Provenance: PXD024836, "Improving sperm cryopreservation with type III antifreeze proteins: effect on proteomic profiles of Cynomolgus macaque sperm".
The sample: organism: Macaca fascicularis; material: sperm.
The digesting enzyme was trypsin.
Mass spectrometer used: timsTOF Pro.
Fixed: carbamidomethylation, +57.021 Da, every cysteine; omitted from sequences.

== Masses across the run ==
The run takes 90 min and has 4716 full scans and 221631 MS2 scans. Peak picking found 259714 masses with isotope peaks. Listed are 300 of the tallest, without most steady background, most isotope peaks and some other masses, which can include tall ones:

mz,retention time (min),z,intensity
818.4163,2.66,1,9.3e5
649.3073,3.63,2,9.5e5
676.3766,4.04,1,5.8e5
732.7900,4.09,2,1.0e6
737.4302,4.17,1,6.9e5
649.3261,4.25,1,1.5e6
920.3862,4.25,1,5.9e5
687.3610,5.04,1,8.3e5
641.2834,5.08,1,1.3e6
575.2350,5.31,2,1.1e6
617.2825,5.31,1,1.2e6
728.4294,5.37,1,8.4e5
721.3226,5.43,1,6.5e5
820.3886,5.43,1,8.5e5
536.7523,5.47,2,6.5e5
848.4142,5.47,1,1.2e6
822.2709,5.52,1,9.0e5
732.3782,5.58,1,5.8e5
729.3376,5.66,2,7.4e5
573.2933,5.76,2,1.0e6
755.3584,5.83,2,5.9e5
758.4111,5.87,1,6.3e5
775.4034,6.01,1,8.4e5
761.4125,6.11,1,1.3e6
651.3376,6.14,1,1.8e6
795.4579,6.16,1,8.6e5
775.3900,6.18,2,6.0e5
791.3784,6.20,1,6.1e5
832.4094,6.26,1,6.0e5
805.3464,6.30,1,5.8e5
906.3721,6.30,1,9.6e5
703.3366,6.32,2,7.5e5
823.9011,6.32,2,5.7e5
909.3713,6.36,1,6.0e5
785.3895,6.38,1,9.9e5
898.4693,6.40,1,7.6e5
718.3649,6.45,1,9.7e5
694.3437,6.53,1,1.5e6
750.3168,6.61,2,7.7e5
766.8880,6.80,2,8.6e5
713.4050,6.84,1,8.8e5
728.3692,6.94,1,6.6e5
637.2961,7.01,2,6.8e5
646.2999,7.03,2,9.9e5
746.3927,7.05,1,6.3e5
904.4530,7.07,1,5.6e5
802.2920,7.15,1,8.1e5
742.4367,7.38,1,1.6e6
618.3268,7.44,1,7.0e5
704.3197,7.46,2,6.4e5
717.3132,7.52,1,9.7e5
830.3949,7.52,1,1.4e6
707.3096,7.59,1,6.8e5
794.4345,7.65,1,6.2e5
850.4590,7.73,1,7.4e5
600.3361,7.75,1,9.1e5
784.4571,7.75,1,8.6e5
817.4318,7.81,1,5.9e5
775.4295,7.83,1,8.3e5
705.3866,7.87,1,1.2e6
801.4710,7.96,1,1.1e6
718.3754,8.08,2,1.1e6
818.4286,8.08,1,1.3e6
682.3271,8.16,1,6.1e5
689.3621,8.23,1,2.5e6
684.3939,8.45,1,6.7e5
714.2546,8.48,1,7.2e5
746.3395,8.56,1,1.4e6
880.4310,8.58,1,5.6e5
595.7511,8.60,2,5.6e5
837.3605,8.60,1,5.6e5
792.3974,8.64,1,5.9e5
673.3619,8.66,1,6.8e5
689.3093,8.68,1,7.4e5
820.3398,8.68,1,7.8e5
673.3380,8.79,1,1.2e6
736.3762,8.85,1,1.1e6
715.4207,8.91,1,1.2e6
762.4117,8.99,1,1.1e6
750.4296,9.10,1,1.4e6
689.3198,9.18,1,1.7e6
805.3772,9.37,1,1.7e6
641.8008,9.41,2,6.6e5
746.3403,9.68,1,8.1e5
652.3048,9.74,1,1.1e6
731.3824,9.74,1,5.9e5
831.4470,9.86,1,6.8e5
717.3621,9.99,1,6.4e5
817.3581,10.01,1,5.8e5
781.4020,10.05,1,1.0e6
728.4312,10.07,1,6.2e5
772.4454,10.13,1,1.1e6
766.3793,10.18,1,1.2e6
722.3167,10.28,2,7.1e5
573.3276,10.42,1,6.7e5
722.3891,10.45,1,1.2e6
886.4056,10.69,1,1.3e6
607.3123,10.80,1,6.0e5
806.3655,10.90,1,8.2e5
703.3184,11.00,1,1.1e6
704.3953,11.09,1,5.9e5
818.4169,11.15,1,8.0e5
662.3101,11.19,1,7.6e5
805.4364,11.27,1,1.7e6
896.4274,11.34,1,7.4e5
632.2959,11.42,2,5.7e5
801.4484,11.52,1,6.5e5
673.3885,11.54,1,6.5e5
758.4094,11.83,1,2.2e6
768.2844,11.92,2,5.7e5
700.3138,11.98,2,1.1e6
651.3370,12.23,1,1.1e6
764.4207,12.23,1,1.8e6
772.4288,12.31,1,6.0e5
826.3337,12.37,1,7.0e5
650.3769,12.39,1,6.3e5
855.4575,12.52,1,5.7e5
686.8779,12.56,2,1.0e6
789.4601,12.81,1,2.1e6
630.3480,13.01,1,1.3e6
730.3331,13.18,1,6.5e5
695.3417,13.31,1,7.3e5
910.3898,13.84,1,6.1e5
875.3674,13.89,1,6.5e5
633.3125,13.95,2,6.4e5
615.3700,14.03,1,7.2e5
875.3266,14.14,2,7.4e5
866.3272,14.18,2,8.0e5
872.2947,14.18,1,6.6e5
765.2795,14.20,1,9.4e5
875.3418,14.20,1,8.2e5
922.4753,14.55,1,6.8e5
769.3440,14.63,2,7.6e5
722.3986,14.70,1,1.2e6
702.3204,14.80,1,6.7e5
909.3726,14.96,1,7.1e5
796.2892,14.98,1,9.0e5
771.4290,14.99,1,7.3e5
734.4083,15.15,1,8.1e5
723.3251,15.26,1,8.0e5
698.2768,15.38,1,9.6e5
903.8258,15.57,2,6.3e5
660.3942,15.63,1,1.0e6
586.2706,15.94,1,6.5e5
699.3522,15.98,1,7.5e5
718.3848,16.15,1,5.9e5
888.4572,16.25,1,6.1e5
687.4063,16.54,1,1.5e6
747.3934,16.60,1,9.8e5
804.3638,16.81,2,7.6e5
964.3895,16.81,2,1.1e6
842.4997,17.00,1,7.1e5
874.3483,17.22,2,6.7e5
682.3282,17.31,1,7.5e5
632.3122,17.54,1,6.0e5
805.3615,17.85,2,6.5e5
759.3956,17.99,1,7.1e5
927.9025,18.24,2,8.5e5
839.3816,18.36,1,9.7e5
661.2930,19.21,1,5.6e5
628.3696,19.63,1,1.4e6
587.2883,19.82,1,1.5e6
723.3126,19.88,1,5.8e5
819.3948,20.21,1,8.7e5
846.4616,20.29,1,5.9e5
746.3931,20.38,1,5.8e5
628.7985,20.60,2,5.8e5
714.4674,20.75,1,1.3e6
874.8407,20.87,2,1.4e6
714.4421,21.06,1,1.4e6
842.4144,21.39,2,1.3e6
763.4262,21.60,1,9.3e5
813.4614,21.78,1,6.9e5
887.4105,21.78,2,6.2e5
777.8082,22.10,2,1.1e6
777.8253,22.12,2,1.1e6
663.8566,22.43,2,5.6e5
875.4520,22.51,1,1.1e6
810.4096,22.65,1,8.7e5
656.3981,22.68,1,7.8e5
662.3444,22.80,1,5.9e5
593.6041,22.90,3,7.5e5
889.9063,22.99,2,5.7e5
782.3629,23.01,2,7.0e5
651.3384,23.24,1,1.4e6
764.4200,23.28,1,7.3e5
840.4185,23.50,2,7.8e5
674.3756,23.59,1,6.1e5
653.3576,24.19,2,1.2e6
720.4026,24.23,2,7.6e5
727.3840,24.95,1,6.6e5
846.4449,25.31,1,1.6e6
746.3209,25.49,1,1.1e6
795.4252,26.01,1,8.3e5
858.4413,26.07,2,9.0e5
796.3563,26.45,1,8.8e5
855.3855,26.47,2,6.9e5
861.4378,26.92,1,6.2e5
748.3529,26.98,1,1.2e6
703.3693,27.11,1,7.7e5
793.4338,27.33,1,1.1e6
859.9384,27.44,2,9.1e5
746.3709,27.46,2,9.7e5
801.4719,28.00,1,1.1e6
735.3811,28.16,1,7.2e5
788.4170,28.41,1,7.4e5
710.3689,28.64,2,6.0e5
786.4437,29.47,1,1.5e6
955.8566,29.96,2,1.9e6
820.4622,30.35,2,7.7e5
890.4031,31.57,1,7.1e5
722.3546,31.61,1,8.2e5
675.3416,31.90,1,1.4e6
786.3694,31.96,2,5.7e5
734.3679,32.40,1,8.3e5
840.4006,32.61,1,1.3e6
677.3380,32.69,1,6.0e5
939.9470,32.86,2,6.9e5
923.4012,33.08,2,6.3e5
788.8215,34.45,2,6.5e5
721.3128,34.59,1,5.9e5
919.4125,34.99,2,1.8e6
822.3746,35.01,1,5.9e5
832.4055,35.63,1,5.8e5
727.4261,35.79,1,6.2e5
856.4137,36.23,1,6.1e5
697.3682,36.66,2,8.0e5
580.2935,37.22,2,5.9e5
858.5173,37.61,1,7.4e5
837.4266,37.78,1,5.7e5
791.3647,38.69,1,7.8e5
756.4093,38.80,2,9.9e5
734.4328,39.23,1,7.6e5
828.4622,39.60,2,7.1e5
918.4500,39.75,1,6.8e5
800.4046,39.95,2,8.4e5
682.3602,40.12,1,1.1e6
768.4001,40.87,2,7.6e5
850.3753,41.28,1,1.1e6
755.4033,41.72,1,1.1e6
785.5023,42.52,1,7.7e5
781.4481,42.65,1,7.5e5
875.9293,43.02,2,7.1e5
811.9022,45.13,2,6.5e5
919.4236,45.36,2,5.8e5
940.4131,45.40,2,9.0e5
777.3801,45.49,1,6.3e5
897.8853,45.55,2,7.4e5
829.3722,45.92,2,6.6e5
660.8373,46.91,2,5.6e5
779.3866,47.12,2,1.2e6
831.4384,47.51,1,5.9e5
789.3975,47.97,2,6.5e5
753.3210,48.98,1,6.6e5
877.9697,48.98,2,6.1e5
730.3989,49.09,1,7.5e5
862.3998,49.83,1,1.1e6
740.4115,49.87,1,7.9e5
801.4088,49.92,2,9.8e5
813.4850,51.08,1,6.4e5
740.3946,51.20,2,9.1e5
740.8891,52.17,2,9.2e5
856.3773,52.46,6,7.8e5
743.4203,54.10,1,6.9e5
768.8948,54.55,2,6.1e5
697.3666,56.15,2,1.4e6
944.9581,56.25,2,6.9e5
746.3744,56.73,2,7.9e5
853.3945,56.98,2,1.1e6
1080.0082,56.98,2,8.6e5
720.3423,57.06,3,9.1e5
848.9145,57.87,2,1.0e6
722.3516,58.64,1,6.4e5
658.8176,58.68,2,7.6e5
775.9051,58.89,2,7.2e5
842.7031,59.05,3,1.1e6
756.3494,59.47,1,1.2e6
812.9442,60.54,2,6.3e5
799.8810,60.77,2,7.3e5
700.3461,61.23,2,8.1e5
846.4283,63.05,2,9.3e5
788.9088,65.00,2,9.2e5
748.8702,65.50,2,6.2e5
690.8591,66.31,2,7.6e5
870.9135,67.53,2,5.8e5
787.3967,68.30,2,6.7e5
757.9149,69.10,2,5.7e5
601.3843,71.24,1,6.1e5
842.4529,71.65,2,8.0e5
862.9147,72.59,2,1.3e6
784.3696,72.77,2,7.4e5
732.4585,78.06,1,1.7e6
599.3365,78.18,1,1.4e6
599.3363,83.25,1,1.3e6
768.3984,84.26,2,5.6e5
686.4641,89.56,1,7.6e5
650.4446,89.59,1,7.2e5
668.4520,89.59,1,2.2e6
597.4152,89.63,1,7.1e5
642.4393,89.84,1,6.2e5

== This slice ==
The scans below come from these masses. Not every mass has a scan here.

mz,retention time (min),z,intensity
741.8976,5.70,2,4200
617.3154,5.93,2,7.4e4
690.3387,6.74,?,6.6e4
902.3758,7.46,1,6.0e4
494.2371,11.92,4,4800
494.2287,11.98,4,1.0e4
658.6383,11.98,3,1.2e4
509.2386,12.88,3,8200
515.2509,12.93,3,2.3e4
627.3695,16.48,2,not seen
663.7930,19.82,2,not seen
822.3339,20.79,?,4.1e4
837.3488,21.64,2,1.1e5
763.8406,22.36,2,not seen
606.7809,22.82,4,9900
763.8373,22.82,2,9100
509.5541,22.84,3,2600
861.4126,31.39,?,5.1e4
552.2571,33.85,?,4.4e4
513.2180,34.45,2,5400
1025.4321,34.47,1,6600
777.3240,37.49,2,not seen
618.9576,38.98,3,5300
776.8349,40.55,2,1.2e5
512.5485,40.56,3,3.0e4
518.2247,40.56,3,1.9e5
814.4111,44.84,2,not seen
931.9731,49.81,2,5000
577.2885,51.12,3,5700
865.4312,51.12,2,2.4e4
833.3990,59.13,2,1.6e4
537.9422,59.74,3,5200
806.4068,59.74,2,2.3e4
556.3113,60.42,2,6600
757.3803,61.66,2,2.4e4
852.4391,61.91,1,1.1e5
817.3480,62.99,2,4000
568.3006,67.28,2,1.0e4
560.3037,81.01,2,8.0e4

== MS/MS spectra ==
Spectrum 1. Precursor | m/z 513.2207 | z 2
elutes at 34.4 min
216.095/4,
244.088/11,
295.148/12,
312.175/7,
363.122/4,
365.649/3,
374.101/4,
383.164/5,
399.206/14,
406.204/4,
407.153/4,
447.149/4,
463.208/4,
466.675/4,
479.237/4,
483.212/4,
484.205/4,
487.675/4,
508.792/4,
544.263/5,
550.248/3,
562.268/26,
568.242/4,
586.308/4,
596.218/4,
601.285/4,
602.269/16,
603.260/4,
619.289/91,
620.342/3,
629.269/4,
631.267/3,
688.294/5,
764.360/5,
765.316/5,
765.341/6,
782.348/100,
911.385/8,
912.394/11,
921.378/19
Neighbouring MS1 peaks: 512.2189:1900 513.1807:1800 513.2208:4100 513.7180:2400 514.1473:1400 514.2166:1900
Proposed sequence: NEYGYSHR
Confidence: high, 99%
Not ruled out: none
What each peak is: a2 216.095, b2 244.088, y2-17 295.148, y2 312.175, y6-17^2 383.164, y3 399.206, b3 407.153, b4-17 447.149, y4-18 544.263, y4 562.268, y5-18 601.285, y5-17 602.269, y5 619.289, y6-17 765.316, y6 782.348, y7 911.385

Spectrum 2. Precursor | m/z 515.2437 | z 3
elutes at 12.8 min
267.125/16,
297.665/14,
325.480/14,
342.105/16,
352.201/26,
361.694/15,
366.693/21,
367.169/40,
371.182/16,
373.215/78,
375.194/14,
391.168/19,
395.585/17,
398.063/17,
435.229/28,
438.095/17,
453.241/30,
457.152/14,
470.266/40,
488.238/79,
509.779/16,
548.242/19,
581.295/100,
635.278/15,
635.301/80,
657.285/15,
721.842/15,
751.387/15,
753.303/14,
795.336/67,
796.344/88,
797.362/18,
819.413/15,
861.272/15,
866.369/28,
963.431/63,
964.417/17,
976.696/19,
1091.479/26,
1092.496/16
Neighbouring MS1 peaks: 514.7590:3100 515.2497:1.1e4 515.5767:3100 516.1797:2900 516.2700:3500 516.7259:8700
Proposed sequence: TLTHQPACFDTPR
Confidence: high, 99%
Not ruled out: none
What each peak is: THQ internal 367.169, y3 373.215, b7^2 375.194, b4-18 435.229, b4 453.241, y4 488.238, b5 581.295, y5 635.301, y12^2 721.842, y6 795.336, y7 866.369, y8 963.431, y9 1091.479

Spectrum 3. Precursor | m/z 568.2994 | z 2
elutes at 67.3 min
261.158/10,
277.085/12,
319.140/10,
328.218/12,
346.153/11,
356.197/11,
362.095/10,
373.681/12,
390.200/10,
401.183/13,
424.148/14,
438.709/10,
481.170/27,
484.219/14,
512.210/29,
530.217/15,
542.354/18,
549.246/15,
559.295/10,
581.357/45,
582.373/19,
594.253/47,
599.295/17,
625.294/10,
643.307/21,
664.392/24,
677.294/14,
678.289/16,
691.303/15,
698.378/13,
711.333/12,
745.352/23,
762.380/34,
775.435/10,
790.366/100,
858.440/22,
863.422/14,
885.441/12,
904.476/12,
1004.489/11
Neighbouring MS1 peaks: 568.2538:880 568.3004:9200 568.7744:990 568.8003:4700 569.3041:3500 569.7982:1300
Proposed sequence: IFEM(+15.99)GPVLTL
Confidence: low, 50%
Not ruled out: IFEM(+15.99)GPVITL, low, 50%
The I/L forms fit the peaks equally well.
What each peak is, assuming the first: b2 261.158, y3-18 328.218, b3 390.200, M(+15.99)GPV internal 401.183, FEM(+15.99) internal 424.148, FEM(+15.99)G internal 481.170, y5 542.354, precursor-18^2 559.295, y6-18 581.357, b5 594.253, b6 691.303, a7 762.380, b7 790.366, b8-18 885.441, b9 1004.489

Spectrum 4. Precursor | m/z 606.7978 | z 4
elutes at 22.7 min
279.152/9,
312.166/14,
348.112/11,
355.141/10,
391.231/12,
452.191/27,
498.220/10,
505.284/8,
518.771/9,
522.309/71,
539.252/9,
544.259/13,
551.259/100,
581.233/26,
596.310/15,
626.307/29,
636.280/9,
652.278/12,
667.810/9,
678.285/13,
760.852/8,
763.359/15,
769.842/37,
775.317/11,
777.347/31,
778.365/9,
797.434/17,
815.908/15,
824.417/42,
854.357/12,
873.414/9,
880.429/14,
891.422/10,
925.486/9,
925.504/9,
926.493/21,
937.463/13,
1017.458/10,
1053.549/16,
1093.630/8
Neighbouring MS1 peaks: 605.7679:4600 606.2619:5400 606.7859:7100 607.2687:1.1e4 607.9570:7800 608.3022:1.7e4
Proposed sequence: VPPPCPEPSSVSHQQFQPLHR
Confidence: fairly high, 90%
Not ruled out: none
What each peak is: PPC internal 355.141, b4 391.231, PPPC internal 452.191, y4-17 505.284, y8-17^2 518.771, y4 522.309, b5 551.259, PPCPE internal 581.233, PPPCPE internal 678.285, b7 777.347, y6 797.434, y14-17^2 815.908, y14^2 824.417, y15-17^2 880.429, y7 925.486, y16^2 937.463, y8 1053.549

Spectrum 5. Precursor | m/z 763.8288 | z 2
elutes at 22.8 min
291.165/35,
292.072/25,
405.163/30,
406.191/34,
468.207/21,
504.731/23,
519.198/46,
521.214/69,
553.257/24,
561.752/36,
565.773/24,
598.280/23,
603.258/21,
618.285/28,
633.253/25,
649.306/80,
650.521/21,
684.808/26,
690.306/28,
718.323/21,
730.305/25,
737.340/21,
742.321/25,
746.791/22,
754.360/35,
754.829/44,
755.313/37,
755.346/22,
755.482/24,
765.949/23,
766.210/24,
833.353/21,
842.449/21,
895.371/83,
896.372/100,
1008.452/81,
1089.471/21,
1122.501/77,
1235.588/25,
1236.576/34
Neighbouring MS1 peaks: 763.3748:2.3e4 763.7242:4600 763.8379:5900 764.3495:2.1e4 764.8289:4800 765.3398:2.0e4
Proposed sequence: CMINLMDKDDSGK
Confidence: high, 99%
Not ruled out: none
What each peak is: y3 291.165, b2 292.072, b3 405.163, y4 406.191, y9^2 504.731, b4 519.198, y5 521.214, y10^2 561.752, y11^2 618.285, y6 649.306, precursor-18^2 754.829, precursor-17^2 755.313, y8 895.371, y9 1008.452, y10 1122.501, y11 1235.588

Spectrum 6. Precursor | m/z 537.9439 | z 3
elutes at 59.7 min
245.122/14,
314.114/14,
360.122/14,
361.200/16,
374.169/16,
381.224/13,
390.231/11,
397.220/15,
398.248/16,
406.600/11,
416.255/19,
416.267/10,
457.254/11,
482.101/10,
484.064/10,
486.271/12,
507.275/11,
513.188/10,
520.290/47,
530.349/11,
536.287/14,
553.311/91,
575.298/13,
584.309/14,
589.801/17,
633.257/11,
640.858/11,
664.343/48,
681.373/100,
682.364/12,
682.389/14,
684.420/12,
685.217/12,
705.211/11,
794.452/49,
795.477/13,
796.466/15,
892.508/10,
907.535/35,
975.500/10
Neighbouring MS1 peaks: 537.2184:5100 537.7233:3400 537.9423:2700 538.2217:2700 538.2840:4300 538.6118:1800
Proposed sequence: EAMLEMLLQHQIR
Confidence: high, 99%
Not ruled out: none
What each peak is: b3-18 314.114, MLE internal 374.169, y3-18 398.248, y3 416.255, MLLQ internal 486.271, y4-17 536.287, y4 553.311, y9-18^2 575.298, y9^2 584.309, y10^2 640.858, y5-17 664.343, y5 681.373, y6 794.452, y7 907.535

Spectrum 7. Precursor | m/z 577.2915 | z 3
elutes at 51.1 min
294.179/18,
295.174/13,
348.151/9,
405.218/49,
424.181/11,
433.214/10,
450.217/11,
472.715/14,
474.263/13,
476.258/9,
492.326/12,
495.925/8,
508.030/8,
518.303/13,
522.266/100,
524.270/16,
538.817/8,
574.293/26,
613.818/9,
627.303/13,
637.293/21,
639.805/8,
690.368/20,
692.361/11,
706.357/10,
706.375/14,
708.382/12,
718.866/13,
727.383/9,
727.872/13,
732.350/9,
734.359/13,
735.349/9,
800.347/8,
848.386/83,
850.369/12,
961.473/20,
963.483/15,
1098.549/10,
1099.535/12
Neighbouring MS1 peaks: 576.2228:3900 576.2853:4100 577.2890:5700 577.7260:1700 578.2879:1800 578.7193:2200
Proposed sequence: unknown

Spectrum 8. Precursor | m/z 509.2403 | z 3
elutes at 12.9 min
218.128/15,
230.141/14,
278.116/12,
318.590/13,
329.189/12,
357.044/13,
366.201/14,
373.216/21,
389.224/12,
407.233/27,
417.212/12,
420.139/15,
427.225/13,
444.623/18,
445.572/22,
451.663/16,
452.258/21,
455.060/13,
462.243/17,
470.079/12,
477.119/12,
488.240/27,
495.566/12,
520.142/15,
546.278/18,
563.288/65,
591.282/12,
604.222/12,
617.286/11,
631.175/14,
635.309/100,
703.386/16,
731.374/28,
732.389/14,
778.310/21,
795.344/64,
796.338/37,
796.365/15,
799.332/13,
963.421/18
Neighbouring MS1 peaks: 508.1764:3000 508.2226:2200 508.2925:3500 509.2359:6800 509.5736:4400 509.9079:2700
Proposed sequence: T(-18.01)LTHQPACFDTPR
Confidence: very low, 20%
Not ruled out: TLT(-18.01)HQPACFDTPR, very low, 20%
Too few site-determining ions to place the modification firmly.
What each peak is, assuming the first: y3 373.216, y4 488.240, b5 563.288, y5-18 617.286, y5 635.309, a7 703.386, b7 731.374, y6-17 778.310, y6 795.344, y8 963.421

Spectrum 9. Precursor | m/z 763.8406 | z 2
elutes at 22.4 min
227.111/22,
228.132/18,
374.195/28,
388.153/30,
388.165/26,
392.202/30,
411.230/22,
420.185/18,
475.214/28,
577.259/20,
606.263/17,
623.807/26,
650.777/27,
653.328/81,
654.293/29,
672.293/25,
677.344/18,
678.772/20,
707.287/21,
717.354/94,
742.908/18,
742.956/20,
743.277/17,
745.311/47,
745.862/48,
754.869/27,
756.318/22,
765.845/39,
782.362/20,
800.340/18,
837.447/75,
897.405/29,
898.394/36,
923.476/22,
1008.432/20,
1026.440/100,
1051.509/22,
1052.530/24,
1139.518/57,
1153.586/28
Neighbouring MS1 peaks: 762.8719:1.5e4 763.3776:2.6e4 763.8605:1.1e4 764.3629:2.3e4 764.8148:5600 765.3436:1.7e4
Proposed sequence: LNCIEDEGGQALAH
Confidence: high, 99%
Not ruled out: none
What each peak is: y2 227.111, b2 228.132, b3 388.165, y4 411.230, y7 653.328, b6 745.311, y8 782.362, y9 897.405, y10-18 1008.432, y10 1026.440, y11 1139.518

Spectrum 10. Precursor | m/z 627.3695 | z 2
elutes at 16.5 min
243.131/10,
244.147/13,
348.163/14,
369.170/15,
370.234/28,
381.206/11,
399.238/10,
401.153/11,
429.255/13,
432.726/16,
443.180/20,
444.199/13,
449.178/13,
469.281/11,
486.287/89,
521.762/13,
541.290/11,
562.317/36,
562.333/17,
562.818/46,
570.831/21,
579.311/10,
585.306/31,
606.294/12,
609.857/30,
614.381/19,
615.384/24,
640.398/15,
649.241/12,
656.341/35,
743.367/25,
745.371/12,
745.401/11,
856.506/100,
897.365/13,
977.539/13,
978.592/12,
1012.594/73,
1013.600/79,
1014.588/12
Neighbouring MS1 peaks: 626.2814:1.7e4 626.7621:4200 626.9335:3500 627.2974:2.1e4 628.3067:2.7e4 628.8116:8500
Proposed sequence: LQGVLEKPLEK
Confidence: high, 99%
Not ruled out: none
What each peak is: b4-17 381.206, y8-18^2 469.281, y4 486.287, y10-17^2 562.317, y10-17^2 M+1 562.818, y10^2 570.831, y5 614.381, y7 856.506, b9 978.592, y9 1012.594, y9 M+1 1013.600

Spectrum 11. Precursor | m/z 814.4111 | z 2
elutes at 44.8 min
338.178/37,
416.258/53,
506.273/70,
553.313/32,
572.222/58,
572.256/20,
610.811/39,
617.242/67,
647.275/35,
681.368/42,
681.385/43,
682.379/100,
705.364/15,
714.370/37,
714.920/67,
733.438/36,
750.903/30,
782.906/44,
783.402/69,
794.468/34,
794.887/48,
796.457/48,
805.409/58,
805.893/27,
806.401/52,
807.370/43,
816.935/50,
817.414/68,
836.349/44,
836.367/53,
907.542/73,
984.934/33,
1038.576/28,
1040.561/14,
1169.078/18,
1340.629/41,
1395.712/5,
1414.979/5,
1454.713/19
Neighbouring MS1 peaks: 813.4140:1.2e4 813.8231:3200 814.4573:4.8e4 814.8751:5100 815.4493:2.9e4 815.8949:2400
Compared with scan 6, the neutral mass is about 16.00 Da heavier. The peaks in common include scan 6's y3, y4, y5, y6 and y7.
Proposed sequence: EAM(+15.99)LEMLLQHQIR
Confidence: fairly high, 85%
Not ruled out: EAMLEM(+15.99)LLQHQIR, very low, 15%
Too few site-determining ions to place the modification firmly.
What each peak is, assuming the first: y3 416.258, y4 553.313, y5 681.385, y11-64^2 682.379, y11-18^2 705.364, y11^2 714.370, y6 794.468, precursor-18^2 805.409, precursor-17^2 805.893, precursor-17^2 M+1 806.401, y7 907.542, y8 1038.576, b11 1340.629

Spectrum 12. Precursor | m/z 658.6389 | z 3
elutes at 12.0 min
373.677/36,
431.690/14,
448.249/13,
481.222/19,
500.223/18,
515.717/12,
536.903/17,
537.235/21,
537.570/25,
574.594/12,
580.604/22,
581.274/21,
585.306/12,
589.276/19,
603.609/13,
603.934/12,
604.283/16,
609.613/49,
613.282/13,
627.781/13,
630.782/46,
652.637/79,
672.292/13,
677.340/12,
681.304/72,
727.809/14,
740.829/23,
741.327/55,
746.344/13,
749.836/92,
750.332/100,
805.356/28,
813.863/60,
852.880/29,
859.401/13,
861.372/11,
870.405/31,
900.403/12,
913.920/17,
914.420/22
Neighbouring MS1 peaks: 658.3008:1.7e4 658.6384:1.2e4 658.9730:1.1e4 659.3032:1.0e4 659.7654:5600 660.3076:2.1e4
Proposed sequence: FSIQHTYHVDANDRDR
Confidence: high, 99%
Not ruled out: none
What each peak is: y6^2 373.677, y14^3 580.604, y15^3 609.613, y10^2 630.782, precursor-18^3 652.637, y11^2 681.304, y12-18^2 740.829, y12-17^2 741.327, y6 746.344, y12^2 749.836, y12^2 M+1 750.332, y13-17^2 805.356, y13^2 813.863, b7-18 859.401, y7 861.372, y14^2 870.405, b15^2 900.403, y15^2 913.920, y15^2 M+1 914.420

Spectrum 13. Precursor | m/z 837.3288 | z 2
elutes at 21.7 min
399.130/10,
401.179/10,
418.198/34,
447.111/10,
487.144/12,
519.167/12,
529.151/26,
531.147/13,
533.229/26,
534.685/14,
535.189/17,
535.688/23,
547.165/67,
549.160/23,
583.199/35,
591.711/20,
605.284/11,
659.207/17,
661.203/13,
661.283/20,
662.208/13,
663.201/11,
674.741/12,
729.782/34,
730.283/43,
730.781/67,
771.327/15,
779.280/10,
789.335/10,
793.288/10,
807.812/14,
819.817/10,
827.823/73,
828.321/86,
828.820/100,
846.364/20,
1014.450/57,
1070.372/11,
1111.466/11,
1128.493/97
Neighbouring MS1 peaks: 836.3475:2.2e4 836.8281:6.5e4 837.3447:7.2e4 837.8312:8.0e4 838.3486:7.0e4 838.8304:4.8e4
Proposed sequence: unidentified

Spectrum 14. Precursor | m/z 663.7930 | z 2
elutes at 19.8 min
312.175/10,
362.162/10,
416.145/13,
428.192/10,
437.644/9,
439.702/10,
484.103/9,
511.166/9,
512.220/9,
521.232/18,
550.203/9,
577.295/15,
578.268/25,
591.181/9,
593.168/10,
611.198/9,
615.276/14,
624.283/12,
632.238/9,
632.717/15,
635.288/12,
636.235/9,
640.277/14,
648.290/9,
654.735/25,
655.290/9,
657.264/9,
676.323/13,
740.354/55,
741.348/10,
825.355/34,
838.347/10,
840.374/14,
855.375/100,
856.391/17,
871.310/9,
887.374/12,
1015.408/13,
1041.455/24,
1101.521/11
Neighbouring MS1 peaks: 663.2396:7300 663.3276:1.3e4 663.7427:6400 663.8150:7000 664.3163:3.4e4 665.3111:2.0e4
Proposed sequence: GDLWDYHQHR
Confidence: high, 99%
Not ruled out: none
What each peak is: y2 312.175, y5-17^2 362.162, y6^2 428.192, y7-18^2 512.220, y7^2 521.232, y4 577.295, y9^2 635.288, precursor-17^2 655.290, y5 740.354, y6-17 838.347, y6 855.375, b7 887.374, b8 1015.408, y7 1041.455

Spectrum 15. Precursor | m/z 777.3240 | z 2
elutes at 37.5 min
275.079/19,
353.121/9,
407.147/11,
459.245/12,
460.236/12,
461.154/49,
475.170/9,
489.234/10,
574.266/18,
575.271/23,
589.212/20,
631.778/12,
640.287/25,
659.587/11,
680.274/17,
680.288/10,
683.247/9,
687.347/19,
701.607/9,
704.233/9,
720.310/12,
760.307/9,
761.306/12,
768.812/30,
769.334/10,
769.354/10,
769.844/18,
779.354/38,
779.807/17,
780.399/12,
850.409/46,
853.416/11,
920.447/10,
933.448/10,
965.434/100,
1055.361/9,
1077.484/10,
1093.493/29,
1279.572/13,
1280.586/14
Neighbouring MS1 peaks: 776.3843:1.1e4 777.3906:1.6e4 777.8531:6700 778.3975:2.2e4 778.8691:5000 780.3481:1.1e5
Proposed sequence: NCWQN(+0.98)YLDFHR
Confidence: high, 99%
Not ruled out: none
What each peak is: b2 275.079, y3 459.245, b3 461.154, CWQ internal 475.170, y4 574.266, b4 589.212, y9-17^2 631.778, y9^2 640.287, y5 687.347, b5 704.233, y10^2 720.310, precursor-17^2 768.812, y6 850.409, y7 965.434, y8 1093.493, y9 1279.572, y9 M+1 1280.586

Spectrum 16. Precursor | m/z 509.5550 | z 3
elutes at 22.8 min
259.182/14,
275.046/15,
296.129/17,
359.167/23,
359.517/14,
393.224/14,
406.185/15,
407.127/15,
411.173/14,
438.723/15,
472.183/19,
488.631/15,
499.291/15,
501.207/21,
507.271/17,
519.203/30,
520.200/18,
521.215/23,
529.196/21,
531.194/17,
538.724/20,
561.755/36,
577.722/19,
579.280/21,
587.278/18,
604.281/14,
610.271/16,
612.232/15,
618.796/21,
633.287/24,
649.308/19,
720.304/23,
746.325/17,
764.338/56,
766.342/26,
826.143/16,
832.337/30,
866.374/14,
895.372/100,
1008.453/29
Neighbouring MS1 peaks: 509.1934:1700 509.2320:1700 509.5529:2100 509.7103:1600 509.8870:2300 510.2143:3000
The same neutral mass as scan 5, at another charge and at about the same time. Shared peaks include that scan's b4, y4, y5, y6, y8, y9 and y10^2.
Proposed sequence: CMINLMDKDDSGK
Confidence: high, 99%
Not ruled out: none
What each peak is: y4 406.185, b4 519.203, y5 521.215, y10^2 561.755, y6 649.308, y7-18 746.325, y7 764.338, y8 895.372, y9 1008.453

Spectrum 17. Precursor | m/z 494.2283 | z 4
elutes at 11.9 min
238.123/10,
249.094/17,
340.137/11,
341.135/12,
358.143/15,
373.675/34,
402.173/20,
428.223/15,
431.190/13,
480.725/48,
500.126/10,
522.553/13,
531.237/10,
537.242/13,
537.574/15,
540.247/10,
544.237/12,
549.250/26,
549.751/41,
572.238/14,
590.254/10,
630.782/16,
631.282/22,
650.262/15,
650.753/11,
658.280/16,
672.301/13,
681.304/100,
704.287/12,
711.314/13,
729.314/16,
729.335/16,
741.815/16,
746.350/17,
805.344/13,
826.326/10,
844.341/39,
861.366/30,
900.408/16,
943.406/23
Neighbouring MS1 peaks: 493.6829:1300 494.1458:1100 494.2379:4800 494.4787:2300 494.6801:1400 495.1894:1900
Same neutral mass as scan 12, at another charge and at about the same time. Shared peaks include scan 12's b15^2, y6, y6^2, y7, y10^2 and y11^2.
Proposed sequence: FSIQHTYHVDANDRDR
Confidence: fairly high, 90%
Not ruled out: none
What each peak is: y6^2 373.675, HTY internal 402.173, y7^2 431.190, y8^2 480.725, y9-18^2 540.247, y4-17 544.237, y9^2 549.250, y10^2 630.782, y10^2 M+1 631.282, y5-17 658.280, y11-18^2 672.301, y11^2 681.304, y6-17 729.335, y6 746.350, y13-17^2 805.344, y7-17 844.341, y7 861.366, b15^2 900.408, y8-17 943.406

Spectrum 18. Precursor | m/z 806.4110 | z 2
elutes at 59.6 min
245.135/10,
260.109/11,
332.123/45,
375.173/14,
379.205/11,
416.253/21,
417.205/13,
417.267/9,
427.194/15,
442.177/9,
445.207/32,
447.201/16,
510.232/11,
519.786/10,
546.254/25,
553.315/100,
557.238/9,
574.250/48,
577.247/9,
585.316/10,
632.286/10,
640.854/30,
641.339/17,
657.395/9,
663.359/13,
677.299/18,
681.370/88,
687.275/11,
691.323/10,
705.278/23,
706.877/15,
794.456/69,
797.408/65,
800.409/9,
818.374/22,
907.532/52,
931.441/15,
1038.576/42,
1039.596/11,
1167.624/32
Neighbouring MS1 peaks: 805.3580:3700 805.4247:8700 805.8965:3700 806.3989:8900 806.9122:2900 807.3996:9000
The same neutral mass as scan 6, at another charge and at about the same time. Recurring here: scan 6's y3, y4, y5, y6, y7 and y10^2.
Proposed sequence: EAMLEMLLQHQIR
Confidence: high, 99%
Not ruled out: none
What each peak is: b3 332.123, LQH internal 379.205, y3 416.253, b4-18 427.194, b4 445.207, y8^2 519.786, a5 546.254, y4 553.315, b5 574.250, y10^2 640.854, y5 681.370, b6-18 687.275, b6 705.278, y6 794.456, precursor-18^2 797.408, b7 818.374, y7 907.532, b8 931.441, y8 1038.576, y9 1167.624

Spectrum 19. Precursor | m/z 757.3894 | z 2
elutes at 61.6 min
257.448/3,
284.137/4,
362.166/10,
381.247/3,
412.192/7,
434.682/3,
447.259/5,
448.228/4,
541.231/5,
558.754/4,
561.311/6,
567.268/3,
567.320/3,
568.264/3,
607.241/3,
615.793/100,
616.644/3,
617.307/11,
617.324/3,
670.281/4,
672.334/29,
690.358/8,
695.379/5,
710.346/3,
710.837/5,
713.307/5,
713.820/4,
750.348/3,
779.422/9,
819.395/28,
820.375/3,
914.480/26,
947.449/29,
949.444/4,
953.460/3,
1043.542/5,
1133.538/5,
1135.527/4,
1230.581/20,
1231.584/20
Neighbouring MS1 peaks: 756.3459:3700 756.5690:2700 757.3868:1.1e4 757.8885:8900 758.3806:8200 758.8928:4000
Proposed sequence: VALPWQEELCLR
Confidence: high, 99%
Not ruled out: none
What each peak is: PW internal 284.137, b4 381.247, PWQ internal 412.192, y3 448.228, PWQE internal 541.231, y8-17^2 558.754, y4 561.311, y8^2 567.268, b5 567.320, y9^2 615.793, y10^2 672.334, y5 690.358, b6 695.379, y6 819.395, y7 947.449, b8 953.460, y8 1133.538, y9 1230.581, y9 M+1 1231.584

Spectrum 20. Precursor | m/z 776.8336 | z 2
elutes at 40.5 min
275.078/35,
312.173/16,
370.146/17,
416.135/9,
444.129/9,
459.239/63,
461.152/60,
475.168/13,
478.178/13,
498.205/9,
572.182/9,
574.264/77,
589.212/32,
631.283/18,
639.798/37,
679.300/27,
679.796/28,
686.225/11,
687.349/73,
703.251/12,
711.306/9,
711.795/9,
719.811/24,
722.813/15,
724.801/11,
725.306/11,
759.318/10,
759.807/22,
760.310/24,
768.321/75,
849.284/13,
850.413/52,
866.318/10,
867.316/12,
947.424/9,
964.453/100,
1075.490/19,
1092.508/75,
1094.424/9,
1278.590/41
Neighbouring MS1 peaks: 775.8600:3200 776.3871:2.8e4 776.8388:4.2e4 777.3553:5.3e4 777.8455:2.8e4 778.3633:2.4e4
Relative to scan 15, this peptide measures about 0.98 Da lighter. Shared peaks include that scan's b2, b3, b4, y3, y4, y5 and y6. Shifted by that mass, divided by the ion's charge: scan 15's b5 to 703.251, y7 to 964.453, y8 to 1092.508, y9 to 1278.590, y9^2 to 639.798.
Proposed sequence: NCWQNYLDFHR
Confidence: high, 99%
Not ruled out: none
What each peak is: b2 275.078, y2 312.173, b3-17 444.129, y3 459.239, b3 461.152, CWQ internal 475.168, b4-17 572.182, y4 574.264, b4 589.212, y9-17^2 631.283, y9^2 639.798, b5-17 686.225, y5 687.349, b5 703.251, y10-17^2 711.306, y10^2 719.811, precursor-17^2 768.321, b6-17 849.284, y6 850.413, b6 866.318, y7-17 947.424, y7 964.453, y8-17 1075.490, y8 1092.508, b8 1094.424, y9 1278.590

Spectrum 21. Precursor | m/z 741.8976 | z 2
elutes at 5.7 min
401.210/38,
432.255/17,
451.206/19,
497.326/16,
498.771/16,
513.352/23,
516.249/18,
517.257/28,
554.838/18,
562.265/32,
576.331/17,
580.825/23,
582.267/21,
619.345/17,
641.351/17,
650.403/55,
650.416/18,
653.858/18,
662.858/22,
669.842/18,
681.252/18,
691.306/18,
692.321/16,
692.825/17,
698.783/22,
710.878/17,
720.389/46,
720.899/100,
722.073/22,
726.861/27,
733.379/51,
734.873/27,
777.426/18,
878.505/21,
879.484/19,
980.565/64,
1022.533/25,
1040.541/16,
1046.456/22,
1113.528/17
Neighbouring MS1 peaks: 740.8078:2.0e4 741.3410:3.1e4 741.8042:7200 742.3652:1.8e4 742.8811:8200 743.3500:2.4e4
Proposed sequence: SASSK(+43.01)TEVHIRPK
Confidence: low, 40%
Not ruled out: none
What each peak is: y4 513.352, y10^2 619.345, y5 650.403, y11-18^2 653.858, y11^2 662.858, precursor-17^2 733.379, y7 878.505

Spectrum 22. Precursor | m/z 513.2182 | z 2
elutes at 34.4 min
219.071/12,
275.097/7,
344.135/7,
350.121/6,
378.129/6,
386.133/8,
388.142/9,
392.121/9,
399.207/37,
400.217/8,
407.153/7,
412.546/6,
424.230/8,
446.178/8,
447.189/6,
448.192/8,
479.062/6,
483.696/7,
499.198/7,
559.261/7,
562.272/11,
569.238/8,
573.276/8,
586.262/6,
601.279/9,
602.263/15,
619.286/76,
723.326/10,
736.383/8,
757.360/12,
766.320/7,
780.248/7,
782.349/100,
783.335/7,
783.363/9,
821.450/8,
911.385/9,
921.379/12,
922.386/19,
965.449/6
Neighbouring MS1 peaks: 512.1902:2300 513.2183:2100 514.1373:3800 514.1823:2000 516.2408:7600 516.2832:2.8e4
The same precursor as scan 1 and at about the same time. Shared peaks include that scan's b3, y3, y4, y5, y6 and y7.
Proposed sequence: NEYGYSHR
Confidence: high, 99%
Not ruled out: none
What each peak is: y3 399.207, b3 407.153, y7-18^2 447.189, y4 562.272, y5-18 601.279, y5-17 602.263, y5 619.286, y6 782.349, y7 911.385

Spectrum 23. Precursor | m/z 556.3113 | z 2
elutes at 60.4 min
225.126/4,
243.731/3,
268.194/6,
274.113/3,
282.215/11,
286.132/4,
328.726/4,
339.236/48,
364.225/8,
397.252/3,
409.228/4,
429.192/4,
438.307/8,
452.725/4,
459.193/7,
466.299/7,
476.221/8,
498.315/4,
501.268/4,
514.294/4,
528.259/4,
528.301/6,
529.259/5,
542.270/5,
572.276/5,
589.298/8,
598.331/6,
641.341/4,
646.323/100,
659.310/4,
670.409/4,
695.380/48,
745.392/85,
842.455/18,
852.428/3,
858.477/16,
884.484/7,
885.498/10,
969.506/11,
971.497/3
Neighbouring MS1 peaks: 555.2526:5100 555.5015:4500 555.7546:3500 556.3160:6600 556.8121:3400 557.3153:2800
Proposed sequence: GLT(-18.01)LVGLWDR
Confidence: fairly high, 85%
Not ruled out: none
What each peak is: a5 438.307, y3-17 459.193, b5 466.299, y3 476.221, y4-17 572.276, y4 589.298, y5 646.323, y6 745.392, y7 858.477

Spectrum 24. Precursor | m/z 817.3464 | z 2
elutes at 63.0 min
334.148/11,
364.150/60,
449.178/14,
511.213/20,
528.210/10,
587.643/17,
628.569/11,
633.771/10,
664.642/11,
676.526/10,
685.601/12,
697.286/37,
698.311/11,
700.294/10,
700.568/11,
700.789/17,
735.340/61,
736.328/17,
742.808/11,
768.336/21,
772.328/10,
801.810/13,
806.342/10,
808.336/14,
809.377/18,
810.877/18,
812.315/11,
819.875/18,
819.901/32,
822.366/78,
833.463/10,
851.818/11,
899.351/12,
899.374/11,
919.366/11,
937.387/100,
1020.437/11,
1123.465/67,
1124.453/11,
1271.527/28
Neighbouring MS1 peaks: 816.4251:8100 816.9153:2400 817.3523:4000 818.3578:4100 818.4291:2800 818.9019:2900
Proposed sequence: SFEFWDSPFNSDR
Confidence: high, 99%
Not ruled out: none
What each peak is: b3 364.150, FWD internal 449.178, b4 511.213, b5 697.286, y11^2 700.294, y11^2 M+1 700.789, y6 735.340, precursor-18^2 808.336, b6 812.315, y7 822.366, b7 899.351, y8-18 919.366, y8 937.387, y9 1123.465

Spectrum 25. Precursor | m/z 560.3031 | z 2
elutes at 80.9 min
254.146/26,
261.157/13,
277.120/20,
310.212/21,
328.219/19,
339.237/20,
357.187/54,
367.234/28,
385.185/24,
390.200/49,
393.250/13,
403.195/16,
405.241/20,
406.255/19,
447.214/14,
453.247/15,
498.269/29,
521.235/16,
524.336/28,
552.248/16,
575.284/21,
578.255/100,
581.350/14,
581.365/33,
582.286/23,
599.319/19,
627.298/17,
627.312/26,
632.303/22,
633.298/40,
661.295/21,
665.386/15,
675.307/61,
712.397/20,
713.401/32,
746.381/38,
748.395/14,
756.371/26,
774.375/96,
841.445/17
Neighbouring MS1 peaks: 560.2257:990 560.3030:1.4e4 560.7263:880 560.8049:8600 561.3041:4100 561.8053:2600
Proposed sequence: IFEMGPVLTL
Confidence: low, 50%
Not ruled out: IFEMGPVITL, low, 50%
The I/L forms fit the peaks equally well.
What each peak is, assuming the first: GPV internal 254.146, b2 261.157, y3-18 328.219, MGPV internal 385.185, b3 390.200, b4 521.235, y5-18 524.336, b5 578.255, y6-18 581.365, b6 675.307, y7-18 712.397, a7 746.381, b7-18 756.371, b7 774.375, y8-18 841.445

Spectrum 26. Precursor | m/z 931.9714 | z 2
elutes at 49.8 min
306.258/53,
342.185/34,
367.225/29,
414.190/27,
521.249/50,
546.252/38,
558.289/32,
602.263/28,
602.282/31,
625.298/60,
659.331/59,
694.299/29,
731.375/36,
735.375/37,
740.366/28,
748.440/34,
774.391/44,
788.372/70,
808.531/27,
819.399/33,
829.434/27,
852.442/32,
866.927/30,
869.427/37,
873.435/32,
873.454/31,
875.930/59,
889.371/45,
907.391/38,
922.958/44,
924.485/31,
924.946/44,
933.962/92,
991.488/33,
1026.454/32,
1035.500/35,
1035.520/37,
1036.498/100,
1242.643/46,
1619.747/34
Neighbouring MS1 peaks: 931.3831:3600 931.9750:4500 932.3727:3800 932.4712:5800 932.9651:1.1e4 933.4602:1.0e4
Proposed sequence: IIGTSDAAVYHLTTDGTK
Confidence: very low, 30%
Not ruled out: none
What each peak is: y5 521.249, y7 735.375, y17-17^2 866.927, precursor-18^2 922.958, y9 1035.520, y16-17 1619.747

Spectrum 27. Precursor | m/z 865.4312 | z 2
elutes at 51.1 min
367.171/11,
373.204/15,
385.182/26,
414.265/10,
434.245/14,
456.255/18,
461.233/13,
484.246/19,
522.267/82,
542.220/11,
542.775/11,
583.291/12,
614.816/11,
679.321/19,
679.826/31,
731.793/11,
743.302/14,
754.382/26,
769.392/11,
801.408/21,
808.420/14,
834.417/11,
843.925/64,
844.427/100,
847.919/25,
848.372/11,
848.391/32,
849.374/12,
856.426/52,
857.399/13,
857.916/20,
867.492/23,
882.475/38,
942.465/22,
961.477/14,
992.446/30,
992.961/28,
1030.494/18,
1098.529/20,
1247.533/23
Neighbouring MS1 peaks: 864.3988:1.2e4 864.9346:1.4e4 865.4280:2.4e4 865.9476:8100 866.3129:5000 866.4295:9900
Proposed sequence: EFALK(+43.01)HLPNDPMFK
Confidence: very low, 35%
Not ruled out: none
What each peak is: b4 461.233, y4 522.267, b6 769.392, y7 848.391, precursor-18^2 856.426, b7 882.475, y8 961.477, y9 1098.529

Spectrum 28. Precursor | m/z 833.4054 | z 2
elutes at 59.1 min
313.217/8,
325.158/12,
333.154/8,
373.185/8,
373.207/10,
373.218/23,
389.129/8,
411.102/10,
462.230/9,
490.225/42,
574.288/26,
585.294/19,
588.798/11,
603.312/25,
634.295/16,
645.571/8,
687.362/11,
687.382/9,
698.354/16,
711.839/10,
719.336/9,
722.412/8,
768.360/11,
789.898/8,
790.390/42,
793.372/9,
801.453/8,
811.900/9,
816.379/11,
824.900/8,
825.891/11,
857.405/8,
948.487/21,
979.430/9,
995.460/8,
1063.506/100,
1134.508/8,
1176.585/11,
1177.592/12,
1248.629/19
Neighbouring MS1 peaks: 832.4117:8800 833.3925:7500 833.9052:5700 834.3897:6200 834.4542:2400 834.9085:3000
Proposed sequence: SPSFAIDNFLSNPTR
Confidence: high, 99%
Not ruled out: none
What each peak is: y3 373.218, a5 462.230, b5 490.225, y5 574.288, b6-18 585.294, y10^2 588.798, b6 603.312, y6 687.382, y14^2 789.898, precursor-17^2 824.900, y8 948.487, b9 979.430, y9 1063.506, y10 1176.585, y10 M+1 1177.592

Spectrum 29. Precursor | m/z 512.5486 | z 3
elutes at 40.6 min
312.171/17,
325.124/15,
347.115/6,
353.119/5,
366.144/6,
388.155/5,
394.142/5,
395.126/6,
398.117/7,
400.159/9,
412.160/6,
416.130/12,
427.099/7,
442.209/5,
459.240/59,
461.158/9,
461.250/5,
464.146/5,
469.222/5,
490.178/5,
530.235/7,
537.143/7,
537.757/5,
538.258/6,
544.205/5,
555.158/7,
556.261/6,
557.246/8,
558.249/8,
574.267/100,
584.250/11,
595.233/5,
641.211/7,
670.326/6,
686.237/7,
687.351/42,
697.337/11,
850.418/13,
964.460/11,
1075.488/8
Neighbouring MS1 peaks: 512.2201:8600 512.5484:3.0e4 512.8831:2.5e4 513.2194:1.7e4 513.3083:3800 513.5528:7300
Against scan 20, this peptide measures about 17.03 Da lighter. The peaks in common include scan 20's b3, y2, y3, y4, y5, y6 and y7. Shifted by that mass: scan 20's b5 to 686.237, y8 to 1075.488.
Proposed sequence: NCWQ(-17.03)NYLDFHR
Confidence: low, 60%
Not ruled out: N(-17.03)CWQNYLDFHR, very low, 10%
Too few site-determining ions to place the modification firmly.
What each peak is, assuming the first: y2 312.171, CW internal 347.115, DFH internal 400.159, WQ(-17.03)N internal 412.160, y3-17 442.209, y3 459.240, b3 461.158, y8^2 538.258, b4-17 555.158, y4-18 556.261, y4-17 557.246, y4 574.267, y5-17 670.326, b5 686.237, y5 687.351, y6 850.418, y7 964.460, y8 1075.488

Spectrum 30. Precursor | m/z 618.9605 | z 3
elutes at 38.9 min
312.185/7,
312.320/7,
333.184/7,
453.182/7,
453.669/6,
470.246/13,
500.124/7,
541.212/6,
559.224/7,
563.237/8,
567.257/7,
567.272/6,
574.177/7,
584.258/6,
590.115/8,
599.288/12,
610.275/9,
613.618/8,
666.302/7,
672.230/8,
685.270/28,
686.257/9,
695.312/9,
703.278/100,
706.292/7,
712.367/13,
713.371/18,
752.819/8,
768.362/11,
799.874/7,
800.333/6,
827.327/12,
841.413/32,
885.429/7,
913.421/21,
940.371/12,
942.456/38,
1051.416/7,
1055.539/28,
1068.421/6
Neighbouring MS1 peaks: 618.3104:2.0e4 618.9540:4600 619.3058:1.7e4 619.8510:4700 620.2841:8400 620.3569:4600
Proposed sequence: KEADDSGPLTELEHWK
Confidence: fairly high, 90%
Not ruled out: none
What each peak is: y2 333.184, EHW internal 453.182, y3 470.246, b5-18 541.212, b5 559.224, y4 599.288, b7-18 685.270, b7-17 686.257, b7 703.278, y5 712.367, b8 800.333, y6 841.413, b9 913.421, y7 942.456, y8 1055.539

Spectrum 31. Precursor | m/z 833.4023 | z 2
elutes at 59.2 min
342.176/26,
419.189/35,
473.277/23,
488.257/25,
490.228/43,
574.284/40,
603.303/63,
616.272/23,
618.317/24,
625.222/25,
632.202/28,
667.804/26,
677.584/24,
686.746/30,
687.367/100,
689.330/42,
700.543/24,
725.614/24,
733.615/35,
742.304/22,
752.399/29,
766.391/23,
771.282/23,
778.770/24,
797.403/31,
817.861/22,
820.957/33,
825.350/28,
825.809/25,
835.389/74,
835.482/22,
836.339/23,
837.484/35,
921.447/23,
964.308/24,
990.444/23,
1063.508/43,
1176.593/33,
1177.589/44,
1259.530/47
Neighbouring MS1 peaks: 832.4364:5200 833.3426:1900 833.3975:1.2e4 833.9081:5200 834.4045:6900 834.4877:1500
The same precursor as scan 28 and at about the same time. Recurring here: that scan's b5, b6, y5, y6, y9 and y10.
Proposed sequence: SPSFAIDNFLSNPTR
Confidence: medium, 65%
Not ruled out: none
What each peak is: b4 419.189, b5 490.228, y5 574.284, b6 603.303, y6 687.367, y12-17^2 689.330, y9 1063.508, y10 1176.593, y10 M+1 1177.589

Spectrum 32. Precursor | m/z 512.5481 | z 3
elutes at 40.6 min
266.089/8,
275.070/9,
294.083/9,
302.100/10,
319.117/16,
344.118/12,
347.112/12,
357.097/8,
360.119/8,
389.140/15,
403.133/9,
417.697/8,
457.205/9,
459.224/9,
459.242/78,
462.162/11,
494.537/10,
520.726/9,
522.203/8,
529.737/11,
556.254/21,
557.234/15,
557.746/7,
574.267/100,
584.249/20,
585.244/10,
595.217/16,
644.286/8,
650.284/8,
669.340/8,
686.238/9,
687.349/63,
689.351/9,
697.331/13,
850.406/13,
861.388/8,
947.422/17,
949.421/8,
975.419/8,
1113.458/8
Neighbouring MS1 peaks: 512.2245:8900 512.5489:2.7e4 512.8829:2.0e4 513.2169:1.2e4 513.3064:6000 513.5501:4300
Relative to scan 20, the neutral mass is about 17.03 Da lighter. Recurring here: that scan's y3, y4, y5 and y6. Shifted by that mass: that scan's y7 to 947.422.
Proposed sequence: NCWQN(-17.03)YLDFHR
Confidence: low, 60%
Not ruled out: N(-17.03)CWQNYLDFHR, very low, 5%; NCWQ(-17.03)NYLDFHR, very low, 5%
Too few site-determining ions to place the modification firmly.
What each peak is, assuming the first: CW-28 internal 319.117, CW internal 347.112, QN(-17.03)Y internal 389.140, y3 459.242, y8-17^2 529.737, y4-18 556.254, y4-17 557.234, y4 574.267, y5-18 669.340, b5 686.238, y5 687.349, y6 850.406, y7 947.422

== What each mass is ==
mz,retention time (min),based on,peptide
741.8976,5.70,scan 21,SASSK(+43.01)TEVHIRPK (only a guess)
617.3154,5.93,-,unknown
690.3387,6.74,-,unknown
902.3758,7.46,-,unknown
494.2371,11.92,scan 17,FSIQHTYHVDANDRDR
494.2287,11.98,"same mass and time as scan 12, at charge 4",FSIQHTYHVDANDRDR
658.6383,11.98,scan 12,FSIQHTYHVDANDRDR
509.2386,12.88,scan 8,T(-18.01)LTHQPACFDTPR (only a guess)
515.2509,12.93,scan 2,TLTHQPACFDTPR
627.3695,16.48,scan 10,LQGVLEKPLEK
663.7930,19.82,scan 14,GDLWDYHQHR
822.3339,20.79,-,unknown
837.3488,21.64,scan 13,unknown
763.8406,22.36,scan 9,LNCIEDEGGQALAH
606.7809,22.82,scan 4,VPPPCPEPSSVSHQQFQPLHR
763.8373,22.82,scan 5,CMINLMDKDDSGK
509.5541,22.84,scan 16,CMINLMDKDDSGK
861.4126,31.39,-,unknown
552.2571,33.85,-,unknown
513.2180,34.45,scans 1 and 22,NEYGYSHR
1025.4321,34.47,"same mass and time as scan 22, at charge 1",NEYGYSHR
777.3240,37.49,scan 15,NCWQN(+0.98)YLDFHR
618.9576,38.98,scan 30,KEADDSGPLTELEHWK
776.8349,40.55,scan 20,NCWQNYLDFHR
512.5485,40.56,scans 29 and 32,NCWQ(-17.03)NYLDFHR (uncertain)
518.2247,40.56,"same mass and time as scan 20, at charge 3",NCWQNYLDFHR
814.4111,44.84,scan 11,EAM(+15.99)LEMLLQHQIR (site uncertain)
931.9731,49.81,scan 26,IIGTSDAAVYHLTTDGTK (only a guess)
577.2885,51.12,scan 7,unknown
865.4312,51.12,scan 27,EFALK(+43.01)HLPNDPMFK (only a guess)
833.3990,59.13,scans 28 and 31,SPSFAIDNFLSNPTR
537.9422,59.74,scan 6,EAMLEMLLQHQIR
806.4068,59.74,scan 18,EAMLEMLLQHQIR
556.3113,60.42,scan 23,GLT(-18.01)LVGLWDR
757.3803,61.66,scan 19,VALPWQEELCLR
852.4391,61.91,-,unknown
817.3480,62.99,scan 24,SFEFWDSPFNSDR
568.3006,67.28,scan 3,IFEM(+15.99)GPVLTL (I or L uncertain)
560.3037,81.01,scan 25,IFEMGPVLTL (I or L uncertain)